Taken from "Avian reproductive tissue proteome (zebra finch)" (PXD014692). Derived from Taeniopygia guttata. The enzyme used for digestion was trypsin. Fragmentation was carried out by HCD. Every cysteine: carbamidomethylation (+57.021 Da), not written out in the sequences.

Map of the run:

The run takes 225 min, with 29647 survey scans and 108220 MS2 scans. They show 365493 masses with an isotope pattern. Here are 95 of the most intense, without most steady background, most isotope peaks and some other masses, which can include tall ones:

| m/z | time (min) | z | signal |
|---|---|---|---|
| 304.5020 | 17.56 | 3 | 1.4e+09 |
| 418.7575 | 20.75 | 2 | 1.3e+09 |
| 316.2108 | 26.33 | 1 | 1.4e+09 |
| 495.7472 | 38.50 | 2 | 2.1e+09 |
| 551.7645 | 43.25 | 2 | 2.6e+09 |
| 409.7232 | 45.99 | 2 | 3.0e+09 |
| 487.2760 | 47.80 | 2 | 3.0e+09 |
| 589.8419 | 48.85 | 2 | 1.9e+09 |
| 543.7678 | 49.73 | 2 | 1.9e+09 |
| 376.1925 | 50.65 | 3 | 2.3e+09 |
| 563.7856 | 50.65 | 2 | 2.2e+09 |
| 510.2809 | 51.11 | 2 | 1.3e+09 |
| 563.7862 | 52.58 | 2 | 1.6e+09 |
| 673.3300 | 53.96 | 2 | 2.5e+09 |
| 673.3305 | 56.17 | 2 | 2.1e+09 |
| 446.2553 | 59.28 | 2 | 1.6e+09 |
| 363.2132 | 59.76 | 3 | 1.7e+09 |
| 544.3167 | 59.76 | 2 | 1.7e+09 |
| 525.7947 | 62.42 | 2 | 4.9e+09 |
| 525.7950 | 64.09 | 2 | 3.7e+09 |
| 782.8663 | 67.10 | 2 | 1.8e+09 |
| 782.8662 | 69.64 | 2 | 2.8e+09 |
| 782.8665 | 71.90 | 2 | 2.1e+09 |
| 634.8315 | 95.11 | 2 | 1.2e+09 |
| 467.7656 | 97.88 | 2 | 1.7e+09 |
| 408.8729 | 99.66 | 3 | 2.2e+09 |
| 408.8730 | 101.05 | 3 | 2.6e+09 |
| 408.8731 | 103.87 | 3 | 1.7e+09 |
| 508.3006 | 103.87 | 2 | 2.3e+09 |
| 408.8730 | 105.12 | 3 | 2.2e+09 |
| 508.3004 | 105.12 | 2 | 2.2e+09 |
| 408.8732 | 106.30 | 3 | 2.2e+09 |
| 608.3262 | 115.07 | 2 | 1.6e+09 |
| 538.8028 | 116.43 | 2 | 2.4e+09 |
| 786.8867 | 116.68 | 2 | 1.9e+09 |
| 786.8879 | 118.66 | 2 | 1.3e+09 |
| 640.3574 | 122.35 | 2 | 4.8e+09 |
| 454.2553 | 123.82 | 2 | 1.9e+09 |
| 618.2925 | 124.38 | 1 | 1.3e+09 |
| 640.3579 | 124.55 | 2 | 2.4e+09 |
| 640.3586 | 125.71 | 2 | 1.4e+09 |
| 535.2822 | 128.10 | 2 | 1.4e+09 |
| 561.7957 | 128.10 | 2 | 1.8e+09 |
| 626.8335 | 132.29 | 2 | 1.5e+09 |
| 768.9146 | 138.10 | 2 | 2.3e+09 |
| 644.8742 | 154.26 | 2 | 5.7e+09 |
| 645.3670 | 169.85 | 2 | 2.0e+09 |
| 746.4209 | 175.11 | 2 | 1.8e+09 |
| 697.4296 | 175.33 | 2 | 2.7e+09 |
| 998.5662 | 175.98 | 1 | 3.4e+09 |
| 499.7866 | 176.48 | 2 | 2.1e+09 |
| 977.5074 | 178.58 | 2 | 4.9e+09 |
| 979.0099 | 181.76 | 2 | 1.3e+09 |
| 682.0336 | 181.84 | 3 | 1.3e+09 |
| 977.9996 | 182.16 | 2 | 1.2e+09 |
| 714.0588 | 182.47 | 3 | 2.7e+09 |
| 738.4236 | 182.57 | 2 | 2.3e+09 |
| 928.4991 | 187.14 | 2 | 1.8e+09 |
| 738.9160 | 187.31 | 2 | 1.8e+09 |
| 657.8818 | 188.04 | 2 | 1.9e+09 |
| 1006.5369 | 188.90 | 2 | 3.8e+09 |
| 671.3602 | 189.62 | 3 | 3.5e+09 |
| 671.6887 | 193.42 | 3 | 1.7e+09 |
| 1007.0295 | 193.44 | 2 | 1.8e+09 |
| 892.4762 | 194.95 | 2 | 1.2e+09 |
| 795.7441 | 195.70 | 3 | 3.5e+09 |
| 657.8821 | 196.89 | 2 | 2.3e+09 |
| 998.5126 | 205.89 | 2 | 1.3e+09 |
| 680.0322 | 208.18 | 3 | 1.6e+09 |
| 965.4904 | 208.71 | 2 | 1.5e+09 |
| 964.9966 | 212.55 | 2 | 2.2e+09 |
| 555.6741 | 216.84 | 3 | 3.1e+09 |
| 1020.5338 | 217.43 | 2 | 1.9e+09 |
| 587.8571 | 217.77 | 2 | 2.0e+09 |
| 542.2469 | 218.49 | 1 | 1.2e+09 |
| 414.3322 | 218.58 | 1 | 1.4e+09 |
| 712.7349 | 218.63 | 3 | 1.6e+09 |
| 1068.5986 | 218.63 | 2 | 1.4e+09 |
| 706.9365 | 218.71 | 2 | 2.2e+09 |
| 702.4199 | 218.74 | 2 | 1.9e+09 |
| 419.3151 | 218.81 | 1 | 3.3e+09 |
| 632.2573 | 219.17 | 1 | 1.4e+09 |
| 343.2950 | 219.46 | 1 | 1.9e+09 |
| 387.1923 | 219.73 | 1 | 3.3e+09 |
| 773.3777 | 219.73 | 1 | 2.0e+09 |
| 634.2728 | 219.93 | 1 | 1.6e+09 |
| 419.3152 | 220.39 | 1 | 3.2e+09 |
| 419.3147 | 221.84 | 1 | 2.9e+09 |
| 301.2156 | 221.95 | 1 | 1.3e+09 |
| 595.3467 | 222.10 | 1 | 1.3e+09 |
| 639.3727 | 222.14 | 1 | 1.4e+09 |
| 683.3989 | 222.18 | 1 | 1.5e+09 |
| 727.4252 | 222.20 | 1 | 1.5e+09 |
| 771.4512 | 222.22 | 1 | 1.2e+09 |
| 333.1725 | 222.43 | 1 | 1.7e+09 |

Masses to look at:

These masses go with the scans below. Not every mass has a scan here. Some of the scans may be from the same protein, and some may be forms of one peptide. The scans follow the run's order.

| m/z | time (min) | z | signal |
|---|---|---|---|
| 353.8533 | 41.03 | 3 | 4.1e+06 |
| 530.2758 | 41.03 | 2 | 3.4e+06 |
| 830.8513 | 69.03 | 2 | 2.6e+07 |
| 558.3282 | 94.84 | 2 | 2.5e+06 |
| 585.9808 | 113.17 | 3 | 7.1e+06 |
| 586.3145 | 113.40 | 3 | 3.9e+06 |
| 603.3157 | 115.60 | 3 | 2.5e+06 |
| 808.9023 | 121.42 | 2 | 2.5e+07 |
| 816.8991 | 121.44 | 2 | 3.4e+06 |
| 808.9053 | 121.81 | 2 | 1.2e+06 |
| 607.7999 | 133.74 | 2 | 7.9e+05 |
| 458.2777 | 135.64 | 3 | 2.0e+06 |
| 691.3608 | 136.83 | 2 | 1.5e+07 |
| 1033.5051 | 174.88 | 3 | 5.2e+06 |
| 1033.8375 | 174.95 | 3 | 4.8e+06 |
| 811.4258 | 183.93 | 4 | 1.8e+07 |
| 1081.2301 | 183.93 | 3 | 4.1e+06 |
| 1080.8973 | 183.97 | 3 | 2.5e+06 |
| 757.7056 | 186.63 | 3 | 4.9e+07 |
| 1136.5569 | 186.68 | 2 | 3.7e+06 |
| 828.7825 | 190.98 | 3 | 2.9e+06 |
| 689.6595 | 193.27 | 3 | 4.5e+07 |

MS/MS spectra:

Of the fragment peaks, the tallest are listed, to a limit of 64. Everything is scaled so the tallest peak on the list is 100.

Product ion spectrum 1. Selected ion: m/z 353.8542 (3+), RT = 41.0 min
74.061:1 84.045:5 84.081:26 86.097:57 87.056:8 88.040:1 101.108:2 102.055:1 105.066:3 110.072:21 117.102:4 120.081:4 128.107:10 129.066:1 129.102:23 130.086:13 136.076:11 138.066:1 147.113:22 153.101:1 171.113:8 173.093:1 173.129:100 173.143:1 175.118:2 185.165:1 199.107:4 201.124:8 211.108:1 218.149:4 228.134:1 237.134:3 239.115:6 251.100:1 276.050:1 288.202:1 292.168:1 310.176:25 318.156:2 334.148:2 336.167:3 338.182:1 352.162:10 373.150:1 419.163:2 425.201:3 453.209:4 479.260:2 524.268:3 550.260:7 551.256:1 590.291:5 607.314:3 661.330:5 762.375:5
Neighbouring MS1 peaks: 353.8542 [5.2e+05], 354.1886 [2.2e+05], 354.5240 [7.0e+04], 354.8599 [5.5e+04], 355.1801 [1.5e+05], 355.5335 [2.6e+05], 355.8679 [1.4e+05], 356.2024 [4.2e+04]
Peak assignments: [(74.06, "y1 2+"), (84.08, "Imm-K-NH3"), (86.10, "Imm-L/I"), (88.04, "Imm-D"), (101.11, "Imm-K"), (110.07, "Imm-H"), (129.10, "y1-H2O"), (130.09, "y1-NH3"), (136.08, "Imm-Y"), (147.11, "y1"), (171.11, "int. PT-CO"), (173.13, "a2"), (199.11, "int. PT"), (201.12, "b2"), (237.13, "int. HV"), (239.12, "int. TH"), (310.18, "y2"), (318.16, "int. PTH-H2O"), (336.17, "int. PTH"), (338.18, "int. THV"), (352.16, "int. HVD"), (425.20, "y3"), (453.21, "int. THVD"), (524.27, "y4"), (550.26, "int. PTHVD"), (661.33, "y5"), (762.38, "y6")]
Leading candidate: SIPTHVDYK - near certain, 99%
Protein: Signal peptidase complex subunit 1 (SPCS1, H0Z5R2)

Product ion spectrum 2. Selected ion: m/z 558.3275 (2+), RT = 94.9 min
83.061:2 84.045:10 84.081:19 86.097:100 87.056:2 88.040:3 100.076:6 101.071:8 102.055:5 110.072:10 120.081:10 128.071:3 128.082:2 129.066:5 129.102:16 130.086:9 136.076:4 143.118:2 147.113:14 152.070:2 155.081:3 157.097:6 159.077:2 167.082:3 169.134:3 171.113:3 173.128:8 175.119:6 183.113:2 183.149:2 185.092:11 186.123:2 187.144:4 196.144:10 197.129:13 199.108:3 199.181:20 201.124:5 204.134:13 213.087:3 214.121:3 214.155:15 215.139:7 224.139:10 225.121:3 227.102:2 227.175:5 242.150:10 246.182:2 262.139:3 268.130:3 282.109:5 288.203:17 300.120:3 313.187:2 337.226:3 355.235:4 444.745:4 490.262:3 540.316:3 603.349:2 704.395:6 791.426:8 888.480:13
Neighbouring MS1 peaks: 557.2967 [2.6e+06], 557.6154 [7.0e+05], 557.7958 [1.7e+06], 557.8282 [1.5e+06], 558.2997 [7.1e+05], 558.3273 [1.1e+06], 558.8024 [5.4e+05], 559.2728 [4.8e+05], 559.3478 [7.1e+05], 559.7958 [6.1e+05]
Peak assignments: [(86.10, "Imm-L/I"), (88.04, "Imm-D"), (175.12, "y1"), (199.18, "a2"), (227.18, "b2"), (288.20, "y2"), (444.75, "y8 2+"), (490.26, "y4"), (603.35, "y5"), (704.40, "y6"), (791.43, "y7"), (888.48, "y8")]
Leading candidate: IIPSTLSDLR as its M+1 isotope - near certain, 99%
Protein: Sulfiredoxin-1 (A0A674GYZ3)

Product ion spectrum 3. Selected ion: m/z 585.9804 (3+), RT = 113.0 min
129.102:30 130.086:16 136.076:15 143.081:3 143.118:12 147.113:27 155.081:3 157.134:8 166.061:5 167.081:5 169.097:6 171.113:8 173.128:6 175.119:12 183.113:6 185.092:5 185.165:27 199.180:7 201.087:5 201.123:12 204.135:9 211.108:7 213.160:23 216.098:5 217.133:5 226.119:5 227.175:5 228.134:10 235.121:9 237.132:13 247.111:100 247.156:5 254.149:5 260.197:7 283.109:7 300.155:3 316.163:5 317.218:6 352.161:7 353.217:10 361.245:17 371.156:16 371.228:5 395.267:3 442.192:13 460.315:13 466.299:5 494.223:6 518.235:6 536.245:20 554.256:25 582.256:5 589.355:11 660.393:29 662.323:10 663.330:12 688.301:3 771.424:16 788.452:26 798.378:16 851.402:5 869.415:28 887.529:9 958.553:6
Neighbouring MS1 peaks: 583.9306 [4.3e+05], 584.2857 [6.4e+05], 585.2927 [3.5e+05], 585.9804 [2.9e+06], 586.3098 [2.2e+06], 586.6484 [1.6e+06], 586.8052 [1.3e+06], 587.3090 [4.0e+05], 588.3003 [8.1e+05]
Peak assignments: [(129.10, "y1-H2O"), (130.09, "y1-NH3"), (147.11, "y1"), (237.13, "b2"), (260.20, "y2"), (300.16, "int. TTP"), (316.16, "int. PFA"), (352.16, "b3"), (361.25, "y3"), (460.32, "y4"), (536.25, "b5-H2O"), (554.26, "b5"), (589.36, "y5"), (660.39, "y6"), (771.42, "y7-NH3"), (788.45, "y7"), (798.38, "b7"), (851.40, "b8-H2O"), (869.42, "b8"), (958.55, "y9")]
Leading candidate: VHDTTPFAVQAEVTLK - near certain, 99%
Protein: carbonyl reductase (NADPH) (CBR1, A0A674H2G8)

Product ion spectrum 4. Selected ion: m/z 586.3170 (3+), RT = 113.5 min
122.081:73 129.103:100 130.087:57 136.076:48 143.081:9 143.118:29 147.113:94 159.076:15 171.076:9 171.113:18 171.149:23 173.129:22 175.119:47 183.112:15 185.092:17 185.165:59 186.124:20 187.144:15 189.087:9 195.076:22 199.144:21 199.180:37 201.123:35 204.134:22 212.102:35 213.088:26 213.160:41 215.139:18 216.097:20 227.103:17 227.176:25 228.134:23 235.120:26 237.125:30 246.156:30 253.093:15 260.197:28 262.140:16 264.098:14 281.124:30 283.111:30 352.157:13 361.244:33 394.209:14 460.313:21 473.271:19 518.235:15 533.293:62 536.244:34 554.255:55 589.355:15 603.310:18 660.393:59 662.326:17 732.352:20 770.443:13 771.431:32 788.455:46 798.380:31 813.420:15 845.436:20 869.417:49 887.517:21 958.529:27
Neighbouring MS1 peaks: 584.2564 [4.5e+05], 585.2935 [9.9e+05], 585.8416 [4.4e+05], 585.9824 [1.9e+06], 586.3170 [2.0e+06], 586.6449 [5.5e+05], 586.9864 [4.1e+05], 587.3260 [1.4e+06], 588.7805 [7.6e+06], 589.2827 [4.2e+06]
Peak assignments: [(129.10, "y1-H2O"), (130.09, "y1-NH3"), (147.11, "y1"), (260.20, "y2"), (352.16, "b3"), (361.24, "y3"), (460.31, "y4"), (536.24, "b5-H2O"), (554.26, "b5"), (589.36, "y5"), (660.39, "y6"), (770.44, "y7-H2O"), (771.43, "y7-NH3"), (788.46, "y7"), (798.38, "b7"), (869.42, "b8"), (887.52, "y8")]
Leading candidate: VHDTTPFAVQAEVTLK as its M+1 isotope - near certain, 99%
Protein: carbonyl reductase (NADPH) (CBR1, A0A674H2G8)

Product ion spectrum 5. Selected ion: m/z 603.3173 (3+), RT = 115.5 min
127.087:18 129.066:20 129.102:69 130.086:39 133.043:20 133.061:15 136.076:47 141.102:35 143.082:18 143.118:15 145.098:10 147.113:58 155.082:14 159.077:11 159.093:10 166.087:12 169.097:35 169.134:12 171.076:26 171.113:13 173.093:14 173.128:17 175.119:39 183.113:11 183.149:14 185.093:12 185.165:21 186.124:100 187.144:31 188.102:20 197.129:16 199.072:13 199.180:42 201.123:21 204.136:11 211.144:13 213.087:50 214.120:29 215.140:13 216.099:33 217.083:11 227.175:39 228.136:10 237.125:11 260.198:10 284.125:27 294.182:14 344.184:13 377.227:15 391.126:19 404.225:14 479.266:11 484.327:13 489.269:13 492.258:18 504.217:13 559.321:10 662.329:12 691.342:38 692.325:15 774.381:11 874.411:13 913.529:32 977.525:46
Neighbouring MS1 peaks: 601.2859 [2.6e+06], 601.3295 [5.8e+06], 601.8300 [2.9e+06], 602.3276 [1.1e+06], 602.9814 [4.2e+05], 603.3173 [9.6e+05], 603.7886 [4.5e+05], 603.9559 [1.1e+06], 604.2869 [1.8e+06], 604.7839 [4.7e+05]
Peak assignments: [(133.04, "Imm-C(cam)"), (136.08, "Imm-Y"), (175.12, "y1"), (186.12, "a2"), (214.12, "b2"), (344.18, "int. TEL"), (391.13, "int. CTE"), (489.27, "y8 2+"), (492.26, "y4"), (504.22, "int. CTEL"), (913.53, "y8-CH4SO"), (977.53, "y8")]
Leading candidate: NVCTELLPLM[+15.9949]KPYGR as its M+1 isotope - long shot, 35%; or another sequence or form - likely, 65%
Protein: carbonyl reductase (NADPH) (CBR1, A0A674H2G8), if the peptide is right

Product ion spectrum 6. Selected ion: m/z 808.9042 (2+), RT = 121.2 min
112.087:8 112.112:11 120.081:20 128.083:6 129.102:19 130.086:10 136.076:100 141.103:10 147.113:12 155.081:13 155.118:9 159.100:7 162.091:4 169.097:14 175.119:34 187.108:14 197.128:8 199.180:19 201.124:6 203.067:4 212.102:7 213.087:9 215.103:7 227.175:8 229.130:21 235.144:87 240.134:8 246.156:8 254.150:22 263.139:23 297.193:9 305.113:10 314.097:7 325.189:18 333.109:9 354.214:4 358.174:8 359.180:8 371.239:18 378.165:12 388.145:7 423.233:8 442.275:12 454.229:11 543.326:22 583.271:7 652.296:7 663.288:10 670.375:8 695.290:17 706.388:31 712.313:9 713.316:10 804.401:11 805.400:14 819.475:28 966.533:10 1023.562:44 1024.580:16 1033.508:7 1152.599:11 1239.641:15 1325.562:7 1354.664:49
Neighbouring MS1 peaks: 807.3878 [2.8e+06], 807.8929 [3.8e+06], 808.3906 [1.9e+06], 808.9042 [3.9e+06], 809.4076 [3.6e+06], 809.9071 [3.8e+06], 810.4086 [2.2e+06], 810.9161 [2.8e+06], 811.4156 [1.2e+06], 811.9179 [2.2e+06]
Peak assignments: [(112.09, "Imm-R-NH3"), (120.08, "Imm-F"), (136.08, "Imm-Y"), (141.10, "int. AP-CO"), (169.10, "int. AP"), (175.12, "y1"), (187.11, "int. VD-CO"), (197.13, "int. PV"), (203.07, "int. DS"), (215.10, "int. VD"), (235.14, "a2"), (263.14, "b2"), (354.21, "y3-NH3"), (371.24, "y3"), (378.17, "b3"), (442.28, "y4"), (543.33, "y5"), (706.39, "y6"), (819.48, "y7"), (966.53, "y8"), (1023.56, "y9"), (1152.60, "y10"), (1239.64, "y11"), (1354.66, "y12")]
Leading candidate: YVDSEGFLYTAPVR - near certain, 99%
Protein: Caveolin (CAV1, A0A674GYW5)

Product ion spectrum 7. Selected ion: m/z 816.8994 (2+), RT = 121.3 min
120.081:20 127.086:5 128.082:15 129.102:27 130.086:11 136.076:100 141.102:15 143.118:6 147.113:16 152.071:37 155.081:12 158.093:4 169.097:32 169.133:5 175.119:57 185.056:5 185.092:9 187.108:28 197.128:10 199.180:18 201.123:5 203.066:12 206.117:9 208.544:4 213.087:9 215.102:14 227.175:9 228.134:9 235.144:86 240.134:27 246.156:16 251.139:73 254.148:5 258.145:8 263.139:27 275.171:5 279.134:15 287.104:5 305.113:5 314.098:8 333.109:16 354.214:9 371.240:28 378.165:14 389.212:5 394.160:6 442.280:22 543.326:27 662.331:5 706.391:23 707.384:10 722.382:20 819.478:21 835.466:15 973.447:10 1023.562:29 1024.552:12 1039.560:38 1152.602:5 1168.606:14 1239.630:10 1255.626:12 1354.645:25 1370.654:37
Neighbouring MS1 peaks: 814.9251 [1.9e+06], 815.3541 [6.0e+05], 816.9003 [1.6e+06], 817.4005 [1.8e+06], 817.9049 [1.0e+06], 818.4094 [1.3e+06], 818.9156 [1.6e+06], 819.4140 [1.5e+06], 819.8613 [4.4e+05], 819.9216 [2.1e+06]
Peak assignments: none made
Leading candidate: none found

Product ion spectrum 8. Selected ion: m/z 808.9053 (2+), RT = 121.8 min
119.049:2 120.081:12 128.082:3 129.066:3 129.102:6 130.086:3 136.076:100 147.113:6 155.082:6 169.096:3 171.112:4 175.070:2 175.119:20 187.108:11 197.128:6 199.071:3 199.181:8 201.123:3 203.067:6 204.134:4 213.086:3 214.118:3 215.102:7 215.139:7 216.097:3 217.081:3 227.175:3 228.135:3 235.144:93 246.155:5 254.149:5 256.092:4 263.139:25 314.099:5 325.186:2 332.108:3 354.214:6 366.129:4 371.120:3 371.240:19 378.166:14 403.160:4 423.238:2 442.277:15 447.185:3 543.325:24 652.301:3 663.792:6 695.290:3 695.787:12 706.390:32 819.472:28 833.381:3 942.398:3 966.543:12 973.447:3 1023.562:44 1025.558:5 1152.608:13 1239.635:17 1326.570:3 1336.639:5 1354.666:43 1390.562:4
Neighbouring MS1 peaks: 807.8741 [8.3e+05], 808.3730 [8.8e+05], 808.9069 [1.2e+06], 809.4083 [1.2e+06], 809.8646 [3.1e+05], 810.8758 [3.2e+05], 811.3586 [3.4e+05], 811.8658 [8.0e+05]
The same precursor as scan 6. The peaks in common include scan 6's y5, y6, y7, y8, y9, y10, y11 and y12.
Peak assignments: [(120.08, "Imm-F"), (136.08, "Imm-Y"), (169.10, "int. AP"), (175.07, "int. DS-CO"), (175.12, "y1"), (187.11, "int. VD-CO"), (197.13, "int. PV"), (199.07, "int. SE-H2O"), (203.07, "int. DS"), (215.10, "int. VD"), (217.08, "int. SE"), (235.14, "a2"), (263.14, "b2"), (314.10, "int. DSE-H2O"), (332.11, "int. DSE"), (354.21, "y3-NH3"), (371.24, "y3"), (378.17, "b3"), (442.28, "y4"), (447.19, "b4-H2O"), (543.33, "y5"), (706.39, "y6"), (819.47, "y7"), (966.54, "y8"), (1023.56, "y9"), (1152.61, "y10"), (1239.64, "y11"), (1354.67, "y12")]
Leading candidate: YVDSEGFLYTAPVR - near certain, 99%
Protein: Caveolin (CAV1, A0A674GYW5)

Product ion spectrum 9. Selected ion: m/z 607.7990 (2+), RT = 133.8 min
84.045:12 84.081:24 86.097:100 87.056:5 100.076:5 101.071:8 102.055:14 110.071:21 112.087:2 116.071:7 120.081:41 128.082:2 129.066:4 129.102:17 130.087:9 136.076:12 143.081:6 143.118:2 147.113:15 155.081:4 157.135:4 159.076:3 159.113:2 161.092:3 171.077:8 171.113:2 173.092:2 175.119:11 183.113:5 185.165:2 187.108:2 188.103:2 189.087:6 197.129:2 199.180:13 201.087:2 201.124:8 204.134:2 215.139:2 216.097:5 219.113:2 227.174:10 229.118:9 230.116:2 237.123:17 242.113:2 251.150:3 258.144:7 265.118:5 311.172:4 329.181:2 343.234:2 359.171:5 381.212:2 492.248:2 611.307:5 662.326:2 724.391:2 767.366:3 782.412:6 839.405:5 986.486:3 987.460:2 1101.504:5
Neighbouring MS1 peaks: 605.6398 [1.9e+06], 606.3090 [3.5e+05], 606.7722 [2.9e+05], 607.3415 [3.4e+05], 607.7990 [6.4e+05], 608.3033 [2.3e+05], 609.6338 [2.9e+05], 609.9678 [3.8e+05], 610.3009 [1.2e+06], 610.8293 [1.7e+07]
Peak assignments: [(84.05, "Imm-E-H2O"), (84.08, "Imm-K-NH3"), (86.10, "Imm-L/I"), (102.06, "Imm-E"), (120.08, "Imm-F"), (129.10, "y1-H2O"), (130.09, "y1-NH3"), (136.08, "Imm-Y"), (147.11, "y1"), (197.13, "int. LT-H2O"), (201.12, "a2"), (215.14, "int. LT"), (229.12, "b2"), (381.21, "y3"), (492.25, "y4-H2O"), (611.31, "y5"), (724.39, "y6"), (839.41, "y7"), (986.49, "y8"), (1101.50, "y9")]
Leading candidate: IDFDLTEYAK - near certain, 99%
Protein: Cytosolic non-specific dipeptidase (CNDP2, A0A674GXZ8)

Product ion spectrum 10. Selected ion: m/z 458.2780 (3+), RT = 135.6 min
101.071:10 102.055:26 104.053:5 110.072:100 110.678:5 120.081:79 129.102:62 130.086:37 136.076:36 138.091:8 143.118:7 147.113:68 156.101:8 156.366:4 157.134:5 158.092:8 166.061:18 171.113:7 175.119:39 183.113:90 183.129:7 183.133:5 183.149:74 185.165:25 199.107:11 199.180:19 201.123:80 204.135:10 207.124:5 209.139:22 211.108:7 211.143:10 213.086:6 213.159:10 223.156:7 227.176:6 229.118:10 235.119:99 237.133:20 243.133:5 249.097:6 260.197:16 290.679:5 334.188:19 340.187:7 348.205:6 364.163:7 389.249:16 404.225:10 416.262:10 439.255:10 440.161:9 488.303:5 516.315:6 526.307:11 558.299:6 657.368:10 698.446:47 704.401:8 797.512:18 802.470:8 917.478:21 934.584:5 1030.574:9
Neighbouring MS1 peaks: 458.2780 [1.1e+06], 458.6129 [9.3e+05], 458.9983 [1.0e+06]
Peak assignments: [(102.06, "a1"), (110.07, "Imm-H"), (129.10, "y1-H2O"), (130.09, "y1-NH3"), (147.11, "y1"), (201.12, "a2"), (211.11, "b2-H2O"), (229.12, "b2"), (260.20, "y2"), (334.19, "int. PHV"), (340.19, "int. PLE"), (348.21, "int. LPH"), (439.26, "b4"), (488.30, "y4"), (516.32, "y9 2+"), (558.30, "b5-H2O"), (657.37, "b6-H2O"), (698.45, "y6"), (797.51, "y7")]
Leading candidate: EVLPHVPLEVIK - near certain, 99%
Protein: Lipid droplet-regulating VLDL assembly factor AUP1 (AUP1, A0A674GPN8)

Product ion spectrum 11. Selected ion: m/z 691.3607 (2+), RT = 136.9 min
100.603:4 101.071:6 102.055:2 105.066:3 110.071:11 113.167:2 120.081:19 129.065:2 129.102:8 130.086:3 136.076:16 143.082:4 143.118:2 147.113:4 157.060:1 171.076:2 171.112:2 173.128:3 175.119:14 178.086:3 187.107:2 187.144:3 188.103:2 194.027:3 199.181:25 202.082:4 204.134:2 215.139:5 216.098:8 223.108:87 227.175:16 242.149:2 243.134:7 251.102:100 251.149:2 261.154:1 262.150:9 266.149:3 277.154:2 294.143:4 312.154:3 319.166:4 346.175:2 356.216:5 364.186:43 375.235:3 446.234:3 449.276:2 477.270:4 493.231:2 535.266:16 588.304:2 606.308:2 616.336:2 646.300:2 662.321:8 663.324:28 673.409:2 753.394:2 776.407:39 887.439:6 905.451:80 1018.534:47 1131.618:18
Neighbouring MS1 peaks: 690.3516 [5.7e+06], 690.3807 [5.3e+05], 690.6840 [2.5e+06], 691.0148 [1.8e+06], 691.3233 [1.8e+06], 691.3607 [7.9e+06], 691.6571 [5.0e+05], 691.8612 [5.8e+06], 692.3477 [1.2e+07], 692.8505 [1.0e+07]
Peak assignments: [(101.07, "Imm-Q"), (102.06, "Imm-E"), (136.08, "Imm-Y"), (175.12, "y1"), (199.18, "int. LI-CO"), (215.14, "int. IE-CO"), (223.11, "a2"), (227.18, "int. LI"), (242.15, "int. IQ"), (243.13, "int. IE"), (251.10, "b2"), (262.15, "y2"), (277.15, "int. YL"), (346.18, "b3-H2O"), (356.22, "int. LIE"), (364.19, "b3"), (375.24, "y3"), (449.28, "a4"), (477.27, "b4"), (535.27, "y4"), (588.30, "b5-H2O"), (606.31, "b5"), (646.30, "y5-NH3"), (663.32, "y5"), (776.41, "y6"), (887.44, "y7-H2O"), (905.45, "y7"), (1018.53, "y8"), (1131.62, "y9")]
Leading candidate: SYLIEIQCISR - near certain, 99%
Protein: Caveolin (CAV1, A0A674GYW5)

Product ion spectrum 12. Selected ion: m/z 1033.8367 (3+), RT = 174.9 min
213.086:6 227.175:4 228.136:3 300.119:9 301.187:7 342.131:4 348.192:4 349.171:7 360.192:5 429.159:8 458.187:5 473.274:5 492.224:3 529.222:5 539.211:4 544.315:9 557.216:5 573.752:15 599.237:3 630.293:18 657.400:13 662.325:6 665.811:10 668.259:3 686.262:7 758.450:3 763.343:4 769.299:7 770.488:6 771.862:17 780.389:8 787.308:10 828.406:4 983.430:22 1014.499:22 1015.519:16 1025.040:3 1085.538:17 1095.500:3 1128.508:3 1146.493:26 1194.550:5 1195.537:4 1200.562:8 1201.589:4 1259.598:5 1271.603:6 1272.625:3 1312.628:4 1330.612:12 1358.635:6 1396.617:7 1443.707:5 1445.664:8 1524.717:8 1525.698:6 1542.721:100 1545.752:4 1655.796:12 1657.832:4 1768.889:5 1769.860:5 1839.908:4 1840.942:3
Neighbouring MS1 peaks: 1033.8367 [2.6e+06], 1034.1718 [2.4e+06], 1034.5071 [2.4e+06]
Peak assignments: [(213.09, "int. PD"), (227.18, "int. LL"), (300.12, "b3"), (342.13, "int. PDE"), (348.19, "int. YLA"), (349.17, "y3"), (360.19, "int. PVY"), (429.16, "b4"), (458.19, "int. PSSAD"), (473.27, "int. PVYL"), (529.22, "a6"), (539.21, "b6-H2O"), (544.32, "int. PVYLA"), (557.22, "b6"), (657.40, "int. PVYLAL"), (668.26, "b7-H2O"), (686.26, "b7"), (763.34, "y15-NH3 2+"), (769.30, "b8-H2O"), (771.86, "y15 2+"), (780.39, "y7"), (787.31, "b8"), (828.41, "y16 2+"), (983.43, "b10"), (1014.50, "y9"), (1085.54, "y10"), (1146.49, "b11"), (1200.56, "y11"), (1271.60, "y12"), (1330.61, "b13"), (1358.64, "y13"), (1443.71, "b14"), (1445.66, "y14"), (1524.72, "y15-H2O"), (1525.70, "y15-NH3"), (1542.72, "y15"), (1655.80, "y16"), (1768.89, "y17"), (1839.91, "y18")]
Leading candidate: SPDEGAETPVYLALLPSSADAPHGQFVSDK as its M+1 isotope - likely, 80%; or PSDEGAETPVYLALLPSSADAPHGQFVSDK as its M+1 isotope - long shot, 15%
Protein: carbonyl reductase (NADPH) (CBR1, A0A674H2G8), if the peptide is right

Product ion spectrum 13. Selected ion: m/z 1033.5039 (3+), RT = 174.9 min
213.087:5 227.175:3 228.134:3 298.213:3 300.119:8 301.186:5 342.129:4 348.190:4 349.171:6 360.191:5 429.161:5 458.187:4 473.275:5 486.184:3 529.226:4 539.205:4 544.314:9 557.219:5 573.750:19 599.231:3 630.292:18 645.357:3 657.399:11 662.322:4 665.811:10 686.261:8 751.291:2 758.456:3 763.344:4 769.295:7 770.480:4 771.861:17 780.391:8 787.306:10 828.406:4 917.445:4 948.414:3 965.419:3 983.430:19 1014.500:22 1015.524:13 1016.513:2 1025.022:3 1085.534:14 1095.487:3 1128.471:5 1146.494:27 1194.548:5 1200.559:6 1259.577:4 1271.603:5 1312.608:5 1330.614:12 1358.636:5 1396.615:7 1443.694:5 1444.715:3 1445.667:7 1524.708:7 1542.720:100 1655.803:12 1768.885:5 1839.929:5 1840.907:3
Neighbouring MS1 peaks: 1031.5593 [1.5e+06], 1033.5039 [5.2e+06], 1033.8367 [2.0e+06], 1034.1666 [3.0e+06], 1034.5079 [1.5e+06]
Peak assignments: [(213.09, "int. PD"), (227.18, "int. LL"), (298.21, "int. LAL"), (300.12, "b3"), (342.13, "int. PDE"), (348.19, "int. YLA"), (349.17, "y3"), (360.19, "int. PVY"), (429.16, "b4"), (458.19, "a5"), (473.28, "int. PVYL"), (486.18, "b5"), (529.23, "a6"), (539.21, "b6-H2O"), (544.31, "int. PVYLA"), (557.22, "b6"), (599.23, "int. PDEGAE"), (657.40, "int. PVYLAL"), (686.26, "b7"), (763.34, "y15-NH3 2+"), (769.30, "b8-H2O"), (771.86, "y15 2+"), (780.39, "y7"), (787.31, "b8"), (828.41, "y16 2+"), (917.45, "y8"), (965.42, "b10-H2O"), (983.43, "b10"), (1014.50, "y9"), (1085.53, "y10"), (1128.47, "b11-H2O"), (1146.49, "b11"), (1200.56, "y11"), (1259.58, "b12"), (1271.60, "y12"), (1312.61, "b13-H2O"), (1330.61, "b13"), (1358.64, "y13"), (1443.69, "b14"), (1445.67, "y14"), (1524.71, "y15-H2O"), (1542.72, "y15"), (1655.80, "y16"), (1768.89, "y17"), (1839.93, "y18")]
Leading candidate: SPDEGAETPVYLALLPSSADAPHGQFVSDK - very likely, 85%; or PSDEGAETPVYLALLPSSADAPHGQFVSDK - long shot, 15%
Protein: carbonyl reductase (NADPH) (CBR1, A0A674H2G8)

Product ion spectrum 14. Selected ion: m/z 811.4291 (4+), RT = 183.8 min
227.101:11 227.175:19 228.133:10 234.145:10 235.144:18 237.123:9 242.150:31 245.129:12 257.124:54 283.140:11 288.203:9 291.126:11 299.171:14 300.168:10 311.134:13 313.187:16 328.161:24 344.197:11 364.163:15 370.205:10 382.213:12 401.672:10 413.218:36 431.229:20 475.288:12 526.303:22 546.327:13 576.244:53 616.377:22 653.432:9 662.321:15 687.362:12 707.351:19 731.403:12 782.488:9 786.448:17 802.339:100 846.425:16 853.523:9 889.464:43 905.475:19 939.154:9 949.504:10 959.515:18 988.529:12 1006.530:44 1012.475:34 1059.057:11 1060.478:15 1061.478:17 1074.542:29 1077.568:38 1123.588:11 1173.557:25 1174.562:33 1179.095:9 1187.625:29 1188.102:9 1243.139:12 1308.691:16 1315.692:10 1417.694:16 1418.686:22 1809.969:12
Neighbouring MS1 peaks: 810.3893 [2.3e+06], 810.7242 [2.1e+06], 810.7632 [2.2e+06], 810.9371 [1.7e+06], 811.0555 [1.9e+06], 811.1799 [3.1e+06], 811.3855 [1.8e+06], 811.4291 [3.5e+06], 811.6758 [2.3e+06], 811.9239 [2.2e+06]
Peak assignments: [(242.15, "int. AAV"), (257.12, "b3"), (288.20, "y2"), (299.17, "int. VAQ"), (300.17, "a4"), (311.13, "b4-NH3"), (313.19, "int. AQL"), (328.16, "b4"), (370.21, "int. QLQ"), (616.38, "y5"), (687.36, "y17 3+"), (731.40, "y6"), (846.43, "y7"), (905.48, "y15 2+"), (959.52, "y8"), (1059.06, "y18 2+"), (1074.54, "y9"), (1123.59, "y19 2+"), (1179.10, "y20-NH3 2+"), (1187.63, "y10"), (1243.14, "y21-NH3 2+"), (1315.69, "y11")]
Leading candidate: GQAAVAQLQQEGLHPLFHQLDIDDLQSIR as its M+2 isotope - likely, 80%; or GQAAVAQLQQ[+0.9840]EGLHPLFHQLDIDDLQSIR as its M+1 isotope - long shot, 15%
Protein: carbonyl reductase (NADPH) (CBR1, A0A674H2G8)

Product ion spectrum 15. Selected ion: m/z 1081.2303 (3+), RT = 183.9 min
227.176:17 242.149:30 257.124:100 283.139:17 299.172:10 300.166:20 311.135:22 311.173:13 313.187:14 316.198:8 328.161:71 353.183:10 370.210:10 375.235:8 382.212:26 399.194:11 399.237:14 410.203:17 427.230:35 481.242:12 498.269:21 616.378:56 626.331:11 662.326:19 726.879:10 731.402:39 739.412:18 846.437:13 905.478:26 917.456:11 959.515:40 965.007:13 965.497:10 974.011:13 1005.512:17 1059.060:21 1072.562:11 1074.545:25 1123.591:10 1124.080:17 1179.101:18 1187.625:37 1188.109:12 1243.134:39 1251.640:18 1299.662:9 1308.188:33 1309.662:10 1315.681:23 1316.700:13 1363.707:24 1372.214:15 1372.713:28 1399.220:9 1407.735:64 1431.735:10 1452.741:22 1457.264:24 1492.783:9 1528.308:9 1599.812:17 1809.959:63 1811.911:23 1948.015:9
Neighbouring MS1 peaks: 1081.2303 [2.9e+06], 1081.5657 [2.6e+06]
Peak assignments: [(242.15, "int. QL"), (257.12, "b3"), (299.17, "int. VAQ"), (300.17, "a4"), (311.14, "b4-NH3"), (313.19, "int. AQL"), (328.16, "b4"), (370.21, "int. QLQ"), (375.24, "y3"), (399.24, "a5"), (410.20, "b5-NH3"), (427.23, "b5"), (481.24, "b6-NH3"), (498.27, "b6"), (616.38, "y5"), (626.33, "b7"), (726.88, "y12 2+"), (731.40, "y6"), (739.41, "b8"), (846.44, "y7"), (905.48, "y15 2+"), (959.52, "y8"), (965.01, "y16-H2O 2+"), (965.50, "y16-NH3 2+"), (974.01, "y16 2+"), (1059.06, "y18 2+"), (1074.55, "y9"), (1123.59, "y19 2+"), (1179.10, "y20-NH3 2+"), (1187.63, "y10"), (1243.13, "y21-NH3 2+"), (1251.64, "y21 2+"), (1299.66, "y22-NH3 2+"), (1308.19, "y22 2+"), (1315.68, "y11"), (1363.71, "y23-NH3 2+"), (1372.21, "y23 2+"), (1372.71, "y23 2+ M+1"), (1399.22, "y24-NH3 2+"), (1407.74, "y24 2+"), (1431.74, "b14"), (1452.74, "y12"), (1457.26, "y25 2+"), (1492.78, "y26 2+"), (1528.31, "y27 2+"), (1599.81, "y13"), (1809.96, "y15")]
Leading candidate: GQAAVAQLQQEGLHPLFHQLDIDDLQSIR as its M+1 isotope - near certain, 99%
Protein: carbonyl reductase (NADPH) (CBR1, A0A674H2G8)

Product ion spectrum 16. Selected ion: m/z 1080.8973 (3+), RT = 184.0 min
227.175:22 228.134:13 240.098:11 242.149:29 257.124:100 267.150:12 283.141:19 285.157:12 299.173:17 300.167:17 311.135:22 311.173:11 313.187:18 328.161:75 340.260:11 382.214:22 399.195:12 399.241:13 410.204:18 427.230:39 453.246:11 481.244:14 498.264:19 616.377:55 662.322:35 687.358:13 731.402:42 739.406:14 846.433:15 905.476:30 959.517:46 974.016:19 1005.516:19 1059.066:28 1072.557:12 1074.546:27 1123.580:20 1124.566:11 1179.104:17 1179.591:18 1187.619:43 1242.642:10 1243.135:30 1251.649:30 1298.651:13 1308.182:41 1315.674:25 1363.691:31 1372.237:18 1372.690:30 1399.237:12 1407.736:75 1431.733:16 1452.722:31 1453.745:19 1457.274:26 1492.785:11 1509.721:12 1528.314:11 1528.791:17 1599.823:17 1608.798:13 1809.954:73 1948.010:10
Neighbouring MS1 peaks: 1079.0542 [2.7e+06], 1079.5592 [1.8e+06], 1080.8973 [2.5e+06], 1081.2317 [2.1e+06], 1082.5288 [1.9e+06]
Peak assignments: [(240.10, "b3-NH3"), (242.15, "int. QL"), (257.12, "b3"), (299.17, "int. VAQ"), (300.17, "a4"), (311.14, "b4-NH3"), (313.19, "int. AQL"), (328.16, "b4"), (410.20, "b5-NH3"), (427.23, "b5"), (481.24, "b6-NH3"), (498.26, "b6"), (616.38, "y5"), (731.40, "y6"), (739.41, "b8"), (846.43, "y7"), (905.48, "y15 2+"), (959.52, "y8"), (974.02, "y16 2+"), (1059.07, "y18 2+"), (1074.55, "y9"), (1123.58, "y19 2+"), (1124.57, "b11"), (1179.10, "y20-NH3 2+"), (1187.62, "y10"), (1242.64, "y21-H2O 2+"), (1243.14, "y21-NH3 2+"), (1251.65, "y21 2+"), (1298.65, "y11-NH3"), (1308.18, "y22 2+"), (1315.67, "y11"), (1363.69, "y23-NH3 2+"), (1372.24, "y23 2+"), (1399.24, "y24-NH3 2+"), (1407.74, "y24 2+"), (1431.73, "b14"), (1452.72, "y12"), (1457.27, "y25 2+"), (1492.79, "y26 2+"), (1528.31, "y27 2+"), (1528.79, "b15"), (1599.82, "y13"), (1809.95, "y15")]
Leading candidate: GQAAVAQLQQEGLHPLFHQLDIDDLQSIR - near certain, 99%
Protein: carbonyl reductase (NADPH) (CBR1, A0A674H2G8)

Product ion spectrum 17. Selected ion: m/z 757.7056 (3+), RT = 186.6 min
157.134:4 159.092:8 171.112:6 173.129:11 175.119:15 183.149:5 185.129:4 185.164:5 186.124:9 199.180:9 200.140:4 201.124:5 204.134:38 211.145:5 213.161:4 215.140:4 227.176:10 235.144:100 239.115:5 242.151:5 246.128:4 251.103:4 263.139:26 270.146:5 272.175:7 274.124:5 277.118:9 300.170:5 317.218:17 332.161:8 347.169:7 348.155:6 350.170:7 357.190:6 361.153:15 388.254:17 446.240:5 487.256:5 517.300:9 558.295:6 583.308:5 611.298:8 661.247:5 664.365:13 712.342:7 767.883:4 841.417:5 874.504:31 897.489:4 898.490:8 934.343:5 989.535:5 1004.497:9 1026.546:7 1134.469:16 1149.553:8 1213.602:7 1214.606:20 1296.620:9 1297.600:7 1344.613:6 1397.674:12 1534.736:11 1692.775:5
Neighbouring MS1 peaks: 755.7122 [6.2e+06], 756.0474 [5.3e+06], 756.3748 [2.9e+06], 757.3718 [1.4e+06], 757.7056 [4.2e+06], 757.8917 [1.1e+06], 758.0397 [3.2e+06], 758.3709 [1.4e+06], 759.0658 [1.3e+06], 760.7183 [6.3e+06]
Peak assignments: [(157.13, "int. AI-CO"), (171.11, "int. IG"), (173.13, "int. SI-CO"), (183.15, "int. PL-CO"), (185.13, "int. AI"), (186.12, "y2-H2O"), (201.12, "int. SI"), (204.13, "y2"), (211.15, "int. PL"), (235.14, "a2"), (239.12, "int. HT"), (242.15, "int. AIG"), (246.13, "int. IC-CO"), (251.10, "int. YS"), (263.14, "b2"), (274.12, "int. IC"), (277.12, "int. FE"), (317.22, "y3"), (332.16, "b3-H2O"), (348.16, "int. FEA"), (350.17, "b3"), (361.15, "int. SIC"), (388.25, "y4"), (487.26, "int. PLFE"), (517.30, "y5"), (558.30, "int. PLFEA"), (664.37, "y6"), (767.88, "y13 2+"), (874.50, "y8"), (989.54, "y9"), (1004.50, "y17 2+"), (1149.55, "y10"), (1296.62, "y11"), (1397.67, "y12"), (1534.74, "y13")]
Leading candidate: VYSICIHTFCDPLFEAIGK as its M+1 isotope - near certain, 99%
Protein: Caveolin (CAV1, A0A674GYW5)

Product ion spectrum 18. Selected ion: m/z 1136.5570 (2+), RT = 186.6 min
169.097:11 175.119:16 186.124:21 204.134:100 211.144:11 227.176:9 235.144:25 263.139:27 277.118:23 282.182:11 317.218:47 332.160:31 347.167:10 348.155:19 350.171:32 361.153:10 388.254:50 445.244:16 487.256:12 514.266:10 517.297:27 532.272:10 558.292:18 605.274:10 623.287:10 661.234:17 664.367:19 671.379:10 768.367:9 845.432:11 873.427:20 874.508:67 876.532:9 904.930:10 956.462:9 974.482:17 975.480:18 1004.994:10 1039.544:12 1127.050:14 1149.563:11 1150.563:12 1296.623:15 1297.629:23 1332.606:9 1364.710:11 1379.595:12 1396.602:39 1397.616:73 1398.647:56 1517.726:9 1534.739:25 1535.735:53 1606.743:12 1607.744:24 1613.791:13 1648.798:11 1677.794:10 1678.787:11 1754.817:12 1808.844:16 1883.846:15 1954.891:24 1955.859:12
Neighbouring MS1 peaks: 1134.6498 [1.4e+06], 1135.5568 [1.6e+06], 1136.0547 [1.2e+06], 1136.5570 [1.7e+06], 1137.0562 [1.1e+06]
Peak assignments: [(186.12, "y2-H2O"), (204.13, "y2"), (211.14, "int. PL"), (235.14, "a2"), (263.14, "b2"), (277.12, "int. FE"), (317.22, "y3"), (332.16, "b3-H2O"), (348.16, "int. FEA"), (350.17, "b3"), (361.15, "int. SIC"), (388.25, "y4"), (445.24, "b4-H2O"), (487.26, "int. PLFE"), (517.30, "y5"), (558.29, "int. PLFEA"), (605.27, "b5-H2O"), (623.29, "b5"), (664.37, "y6"), (671.38, "int. PLFEAI"), (845.43, "a7"), (873.43, "b7"), (874.51, "y8"), (956.46, "b8-H2O"), (974.48, "b8"), (975.48, "b8 M+1"), (1127.05, "prec-NH3 2+"), (1149.56, "y10"), (1150.56, "y10 M+1"), (1296.62, "y11"), (1297.63, "y11 M+1"), (1396.60, "b11"), (1397.62, "b11 M+1"), (1517.73, "y13-NH3"), (1534.74, "y13"), (1535.74, "y13 M+1"), (1606.74, "b13"), (1607.74, "b13 M+1")]
Leading candidate: VYSICIHTFCDPLFEAIGK as its M+2 isotope - near certain, 99%
Protein: Caveolin (CAV1, A0A674GYW5)

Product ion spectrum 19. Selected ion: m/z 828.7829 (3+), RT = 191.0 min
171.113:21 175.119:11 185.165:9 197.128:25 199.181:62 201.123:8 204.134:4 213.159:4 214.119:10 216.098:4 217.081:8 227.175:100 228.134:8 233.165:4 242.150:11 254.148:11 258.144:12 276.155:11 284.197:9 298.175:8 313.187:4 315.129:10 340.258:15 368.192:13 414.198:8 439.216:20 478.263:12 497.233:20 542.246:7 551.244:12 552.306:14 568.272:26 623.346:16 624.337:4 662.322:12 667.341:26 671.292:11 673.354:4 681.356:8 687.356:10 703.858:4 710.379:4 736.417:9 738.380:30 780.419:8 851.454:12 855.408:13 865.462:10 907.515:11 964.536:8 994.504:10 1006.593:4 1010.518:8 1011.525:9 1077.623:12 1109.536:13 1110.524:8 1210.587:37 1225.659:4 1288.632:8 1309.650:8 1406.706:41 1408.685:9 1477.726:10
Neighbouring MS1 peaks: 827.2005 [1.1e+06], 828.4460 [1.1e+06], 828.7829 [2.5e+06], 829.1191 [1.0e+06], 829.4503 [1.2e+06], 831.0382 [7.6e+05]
Peak assignments: [(171.11, "int. AV"), (197.13, "int. PV"), (199.18, "a2"), (201.12, "int. VT"), (214.12, "int. VN"), (217.08, "int. TD"), (227.18, "b2"), (242.15, "int. AVA"), (254.15, "int. PGV"), (258.14, "y2-H2O"), (276.16, "y2"), (298.18, "int. PVT"), (315.13, "int. NEA"), (340.26, "b3"), (368.19, "int. PGVN"), (414.20, "int. VNEA"), (439.22, "y3"), (497.23, "int. PGVNE"), (542.25, "int. PVTDE"), (552.31, "y4"), (568.27, "int. PGVNEA"), (623.35, "y5"), (671.29, "int. PVTDEE"), (703.86, "y12 2+"), (736.42, "y6"), (865.46, "y7"), (907.52, "b9"), (994.50, "y8"), (1006.59, "b10"), (1077.62, "b11"), (1109.54, "y9"), (1210.59, "y10"), (1309.65, "y11"), (1406.71, "y12"), (1477.73, "y13")]
Leading candidate: ILIPGVNEAVAPVTDEELALYEK as its M+1 isotope - near certain, 99%
Protein: Cytosolic non-specific dipeptidase (CNDP2, A0A674GXZ8)

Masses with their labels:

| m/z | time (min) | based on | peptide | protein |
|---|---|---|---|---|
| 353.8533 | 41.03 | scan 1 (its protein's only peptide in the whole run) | SIPTHVDYK | SPCS1 (rests on one peptide) |
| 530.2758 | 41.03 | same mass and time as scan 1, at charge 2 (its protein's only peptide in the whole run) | SIPTHVDYK | SPCS1 (rests on one peptide) |
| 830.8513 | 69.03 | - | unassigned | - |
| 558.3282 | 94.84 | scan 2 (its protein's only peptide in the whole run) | IIPSTLSDLR as its M+1 isotope | Sulfiredoxin-1 (A0A674GYZ3) (rests on one peptide) |
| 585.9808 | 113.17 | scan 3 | VHDTTPFAVQAEVTLK | CBR1 |
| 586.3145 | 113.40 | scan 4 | VHDTTPFAVQAEVTLK as its M+1 isotope | CBR1 |
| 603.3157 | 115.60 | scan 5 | NVCTELLPLM[+15.9949]KPYGR as its M+1 isotope (only a guess) | CBR1, if the peptide is right |
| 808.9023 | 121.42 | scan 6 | YVDSEGFLYTAPVR | CAV1 |
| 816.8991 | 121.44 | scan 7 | unassigned | - |
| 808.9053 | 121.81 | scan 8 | YVDSEGFLYTAPVR | CAV1 |
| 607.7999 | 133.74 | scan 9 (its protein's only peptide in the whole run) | IDFDLTEYAK | CNDP2 (rests on one peptide) |
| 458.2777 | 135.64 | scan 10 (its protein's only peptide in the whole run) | EVLPHVPLEVIK | AUP1 (rests on one peptide) |
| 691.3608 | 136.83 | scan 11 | SYLIEIQCISR | CAV1 |
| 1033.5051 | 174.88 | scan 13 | SPDEGAETPVYLALLPSSADAPHGQFVSDK | CBR1 |
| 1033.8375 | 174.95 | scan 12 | SPDEGAETPVYLALLPSSADAPHGQFVSDK as its M+1 isotope (uncertain) | CBR1, if the peptide is right |
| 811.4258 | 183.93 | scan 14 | GQAAVAQLQQEGLHPLFHQLDIDDLQSIR as its M+2 isotope (uncertain) | CBR1 |
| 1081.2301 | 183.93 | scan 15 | GQAAVAQLQQEGLHPLFHQLDIDDLQSIR as its M+1 isotope | CBR1 |
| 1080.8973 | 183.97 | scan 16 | GQAAVAQLQQEGLHPLFHQLDIDDLQSIR | CBR1 |
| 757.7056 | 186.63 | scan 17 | VYSICIHTFCDPLFEAIGK as its M+1 isotope | CAV1 |
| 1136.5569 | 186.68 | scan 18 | VYSICIHTFCDPLFEAIGK as its M+2 isotope | CAV1 |
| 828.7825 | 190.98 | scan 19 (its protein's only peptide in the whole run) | ILIPGVNEAVAPVTDEELALYEK as its M+1 isotope | CNDP2 (rests on one peptide) |
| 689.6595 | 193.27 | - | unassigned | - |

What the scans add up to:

- Scans 3, 4, 13, 14, 15 and 16: 3 peptides of carbonyl reductase (NADPH) (CBR1, A0A674H2G8). These scans cover residues 42-70, 96-111 and 242-271 of its 276 residues. Scans 5 and 12 may belong here too.
- Scans 6, 8, 11, 17 and 18: 3 peptides of Caveolin (CAV1, A0A674GYW5). These scans cover residues 6-19 and 136-165 of its 178 residues.
- Scans 9 and 19: 2 peptides of Cytosolic non-specific dipeptidase (CNDP2, A0A674GXZ8). These scans cover residues 293-325 of its 511 residues.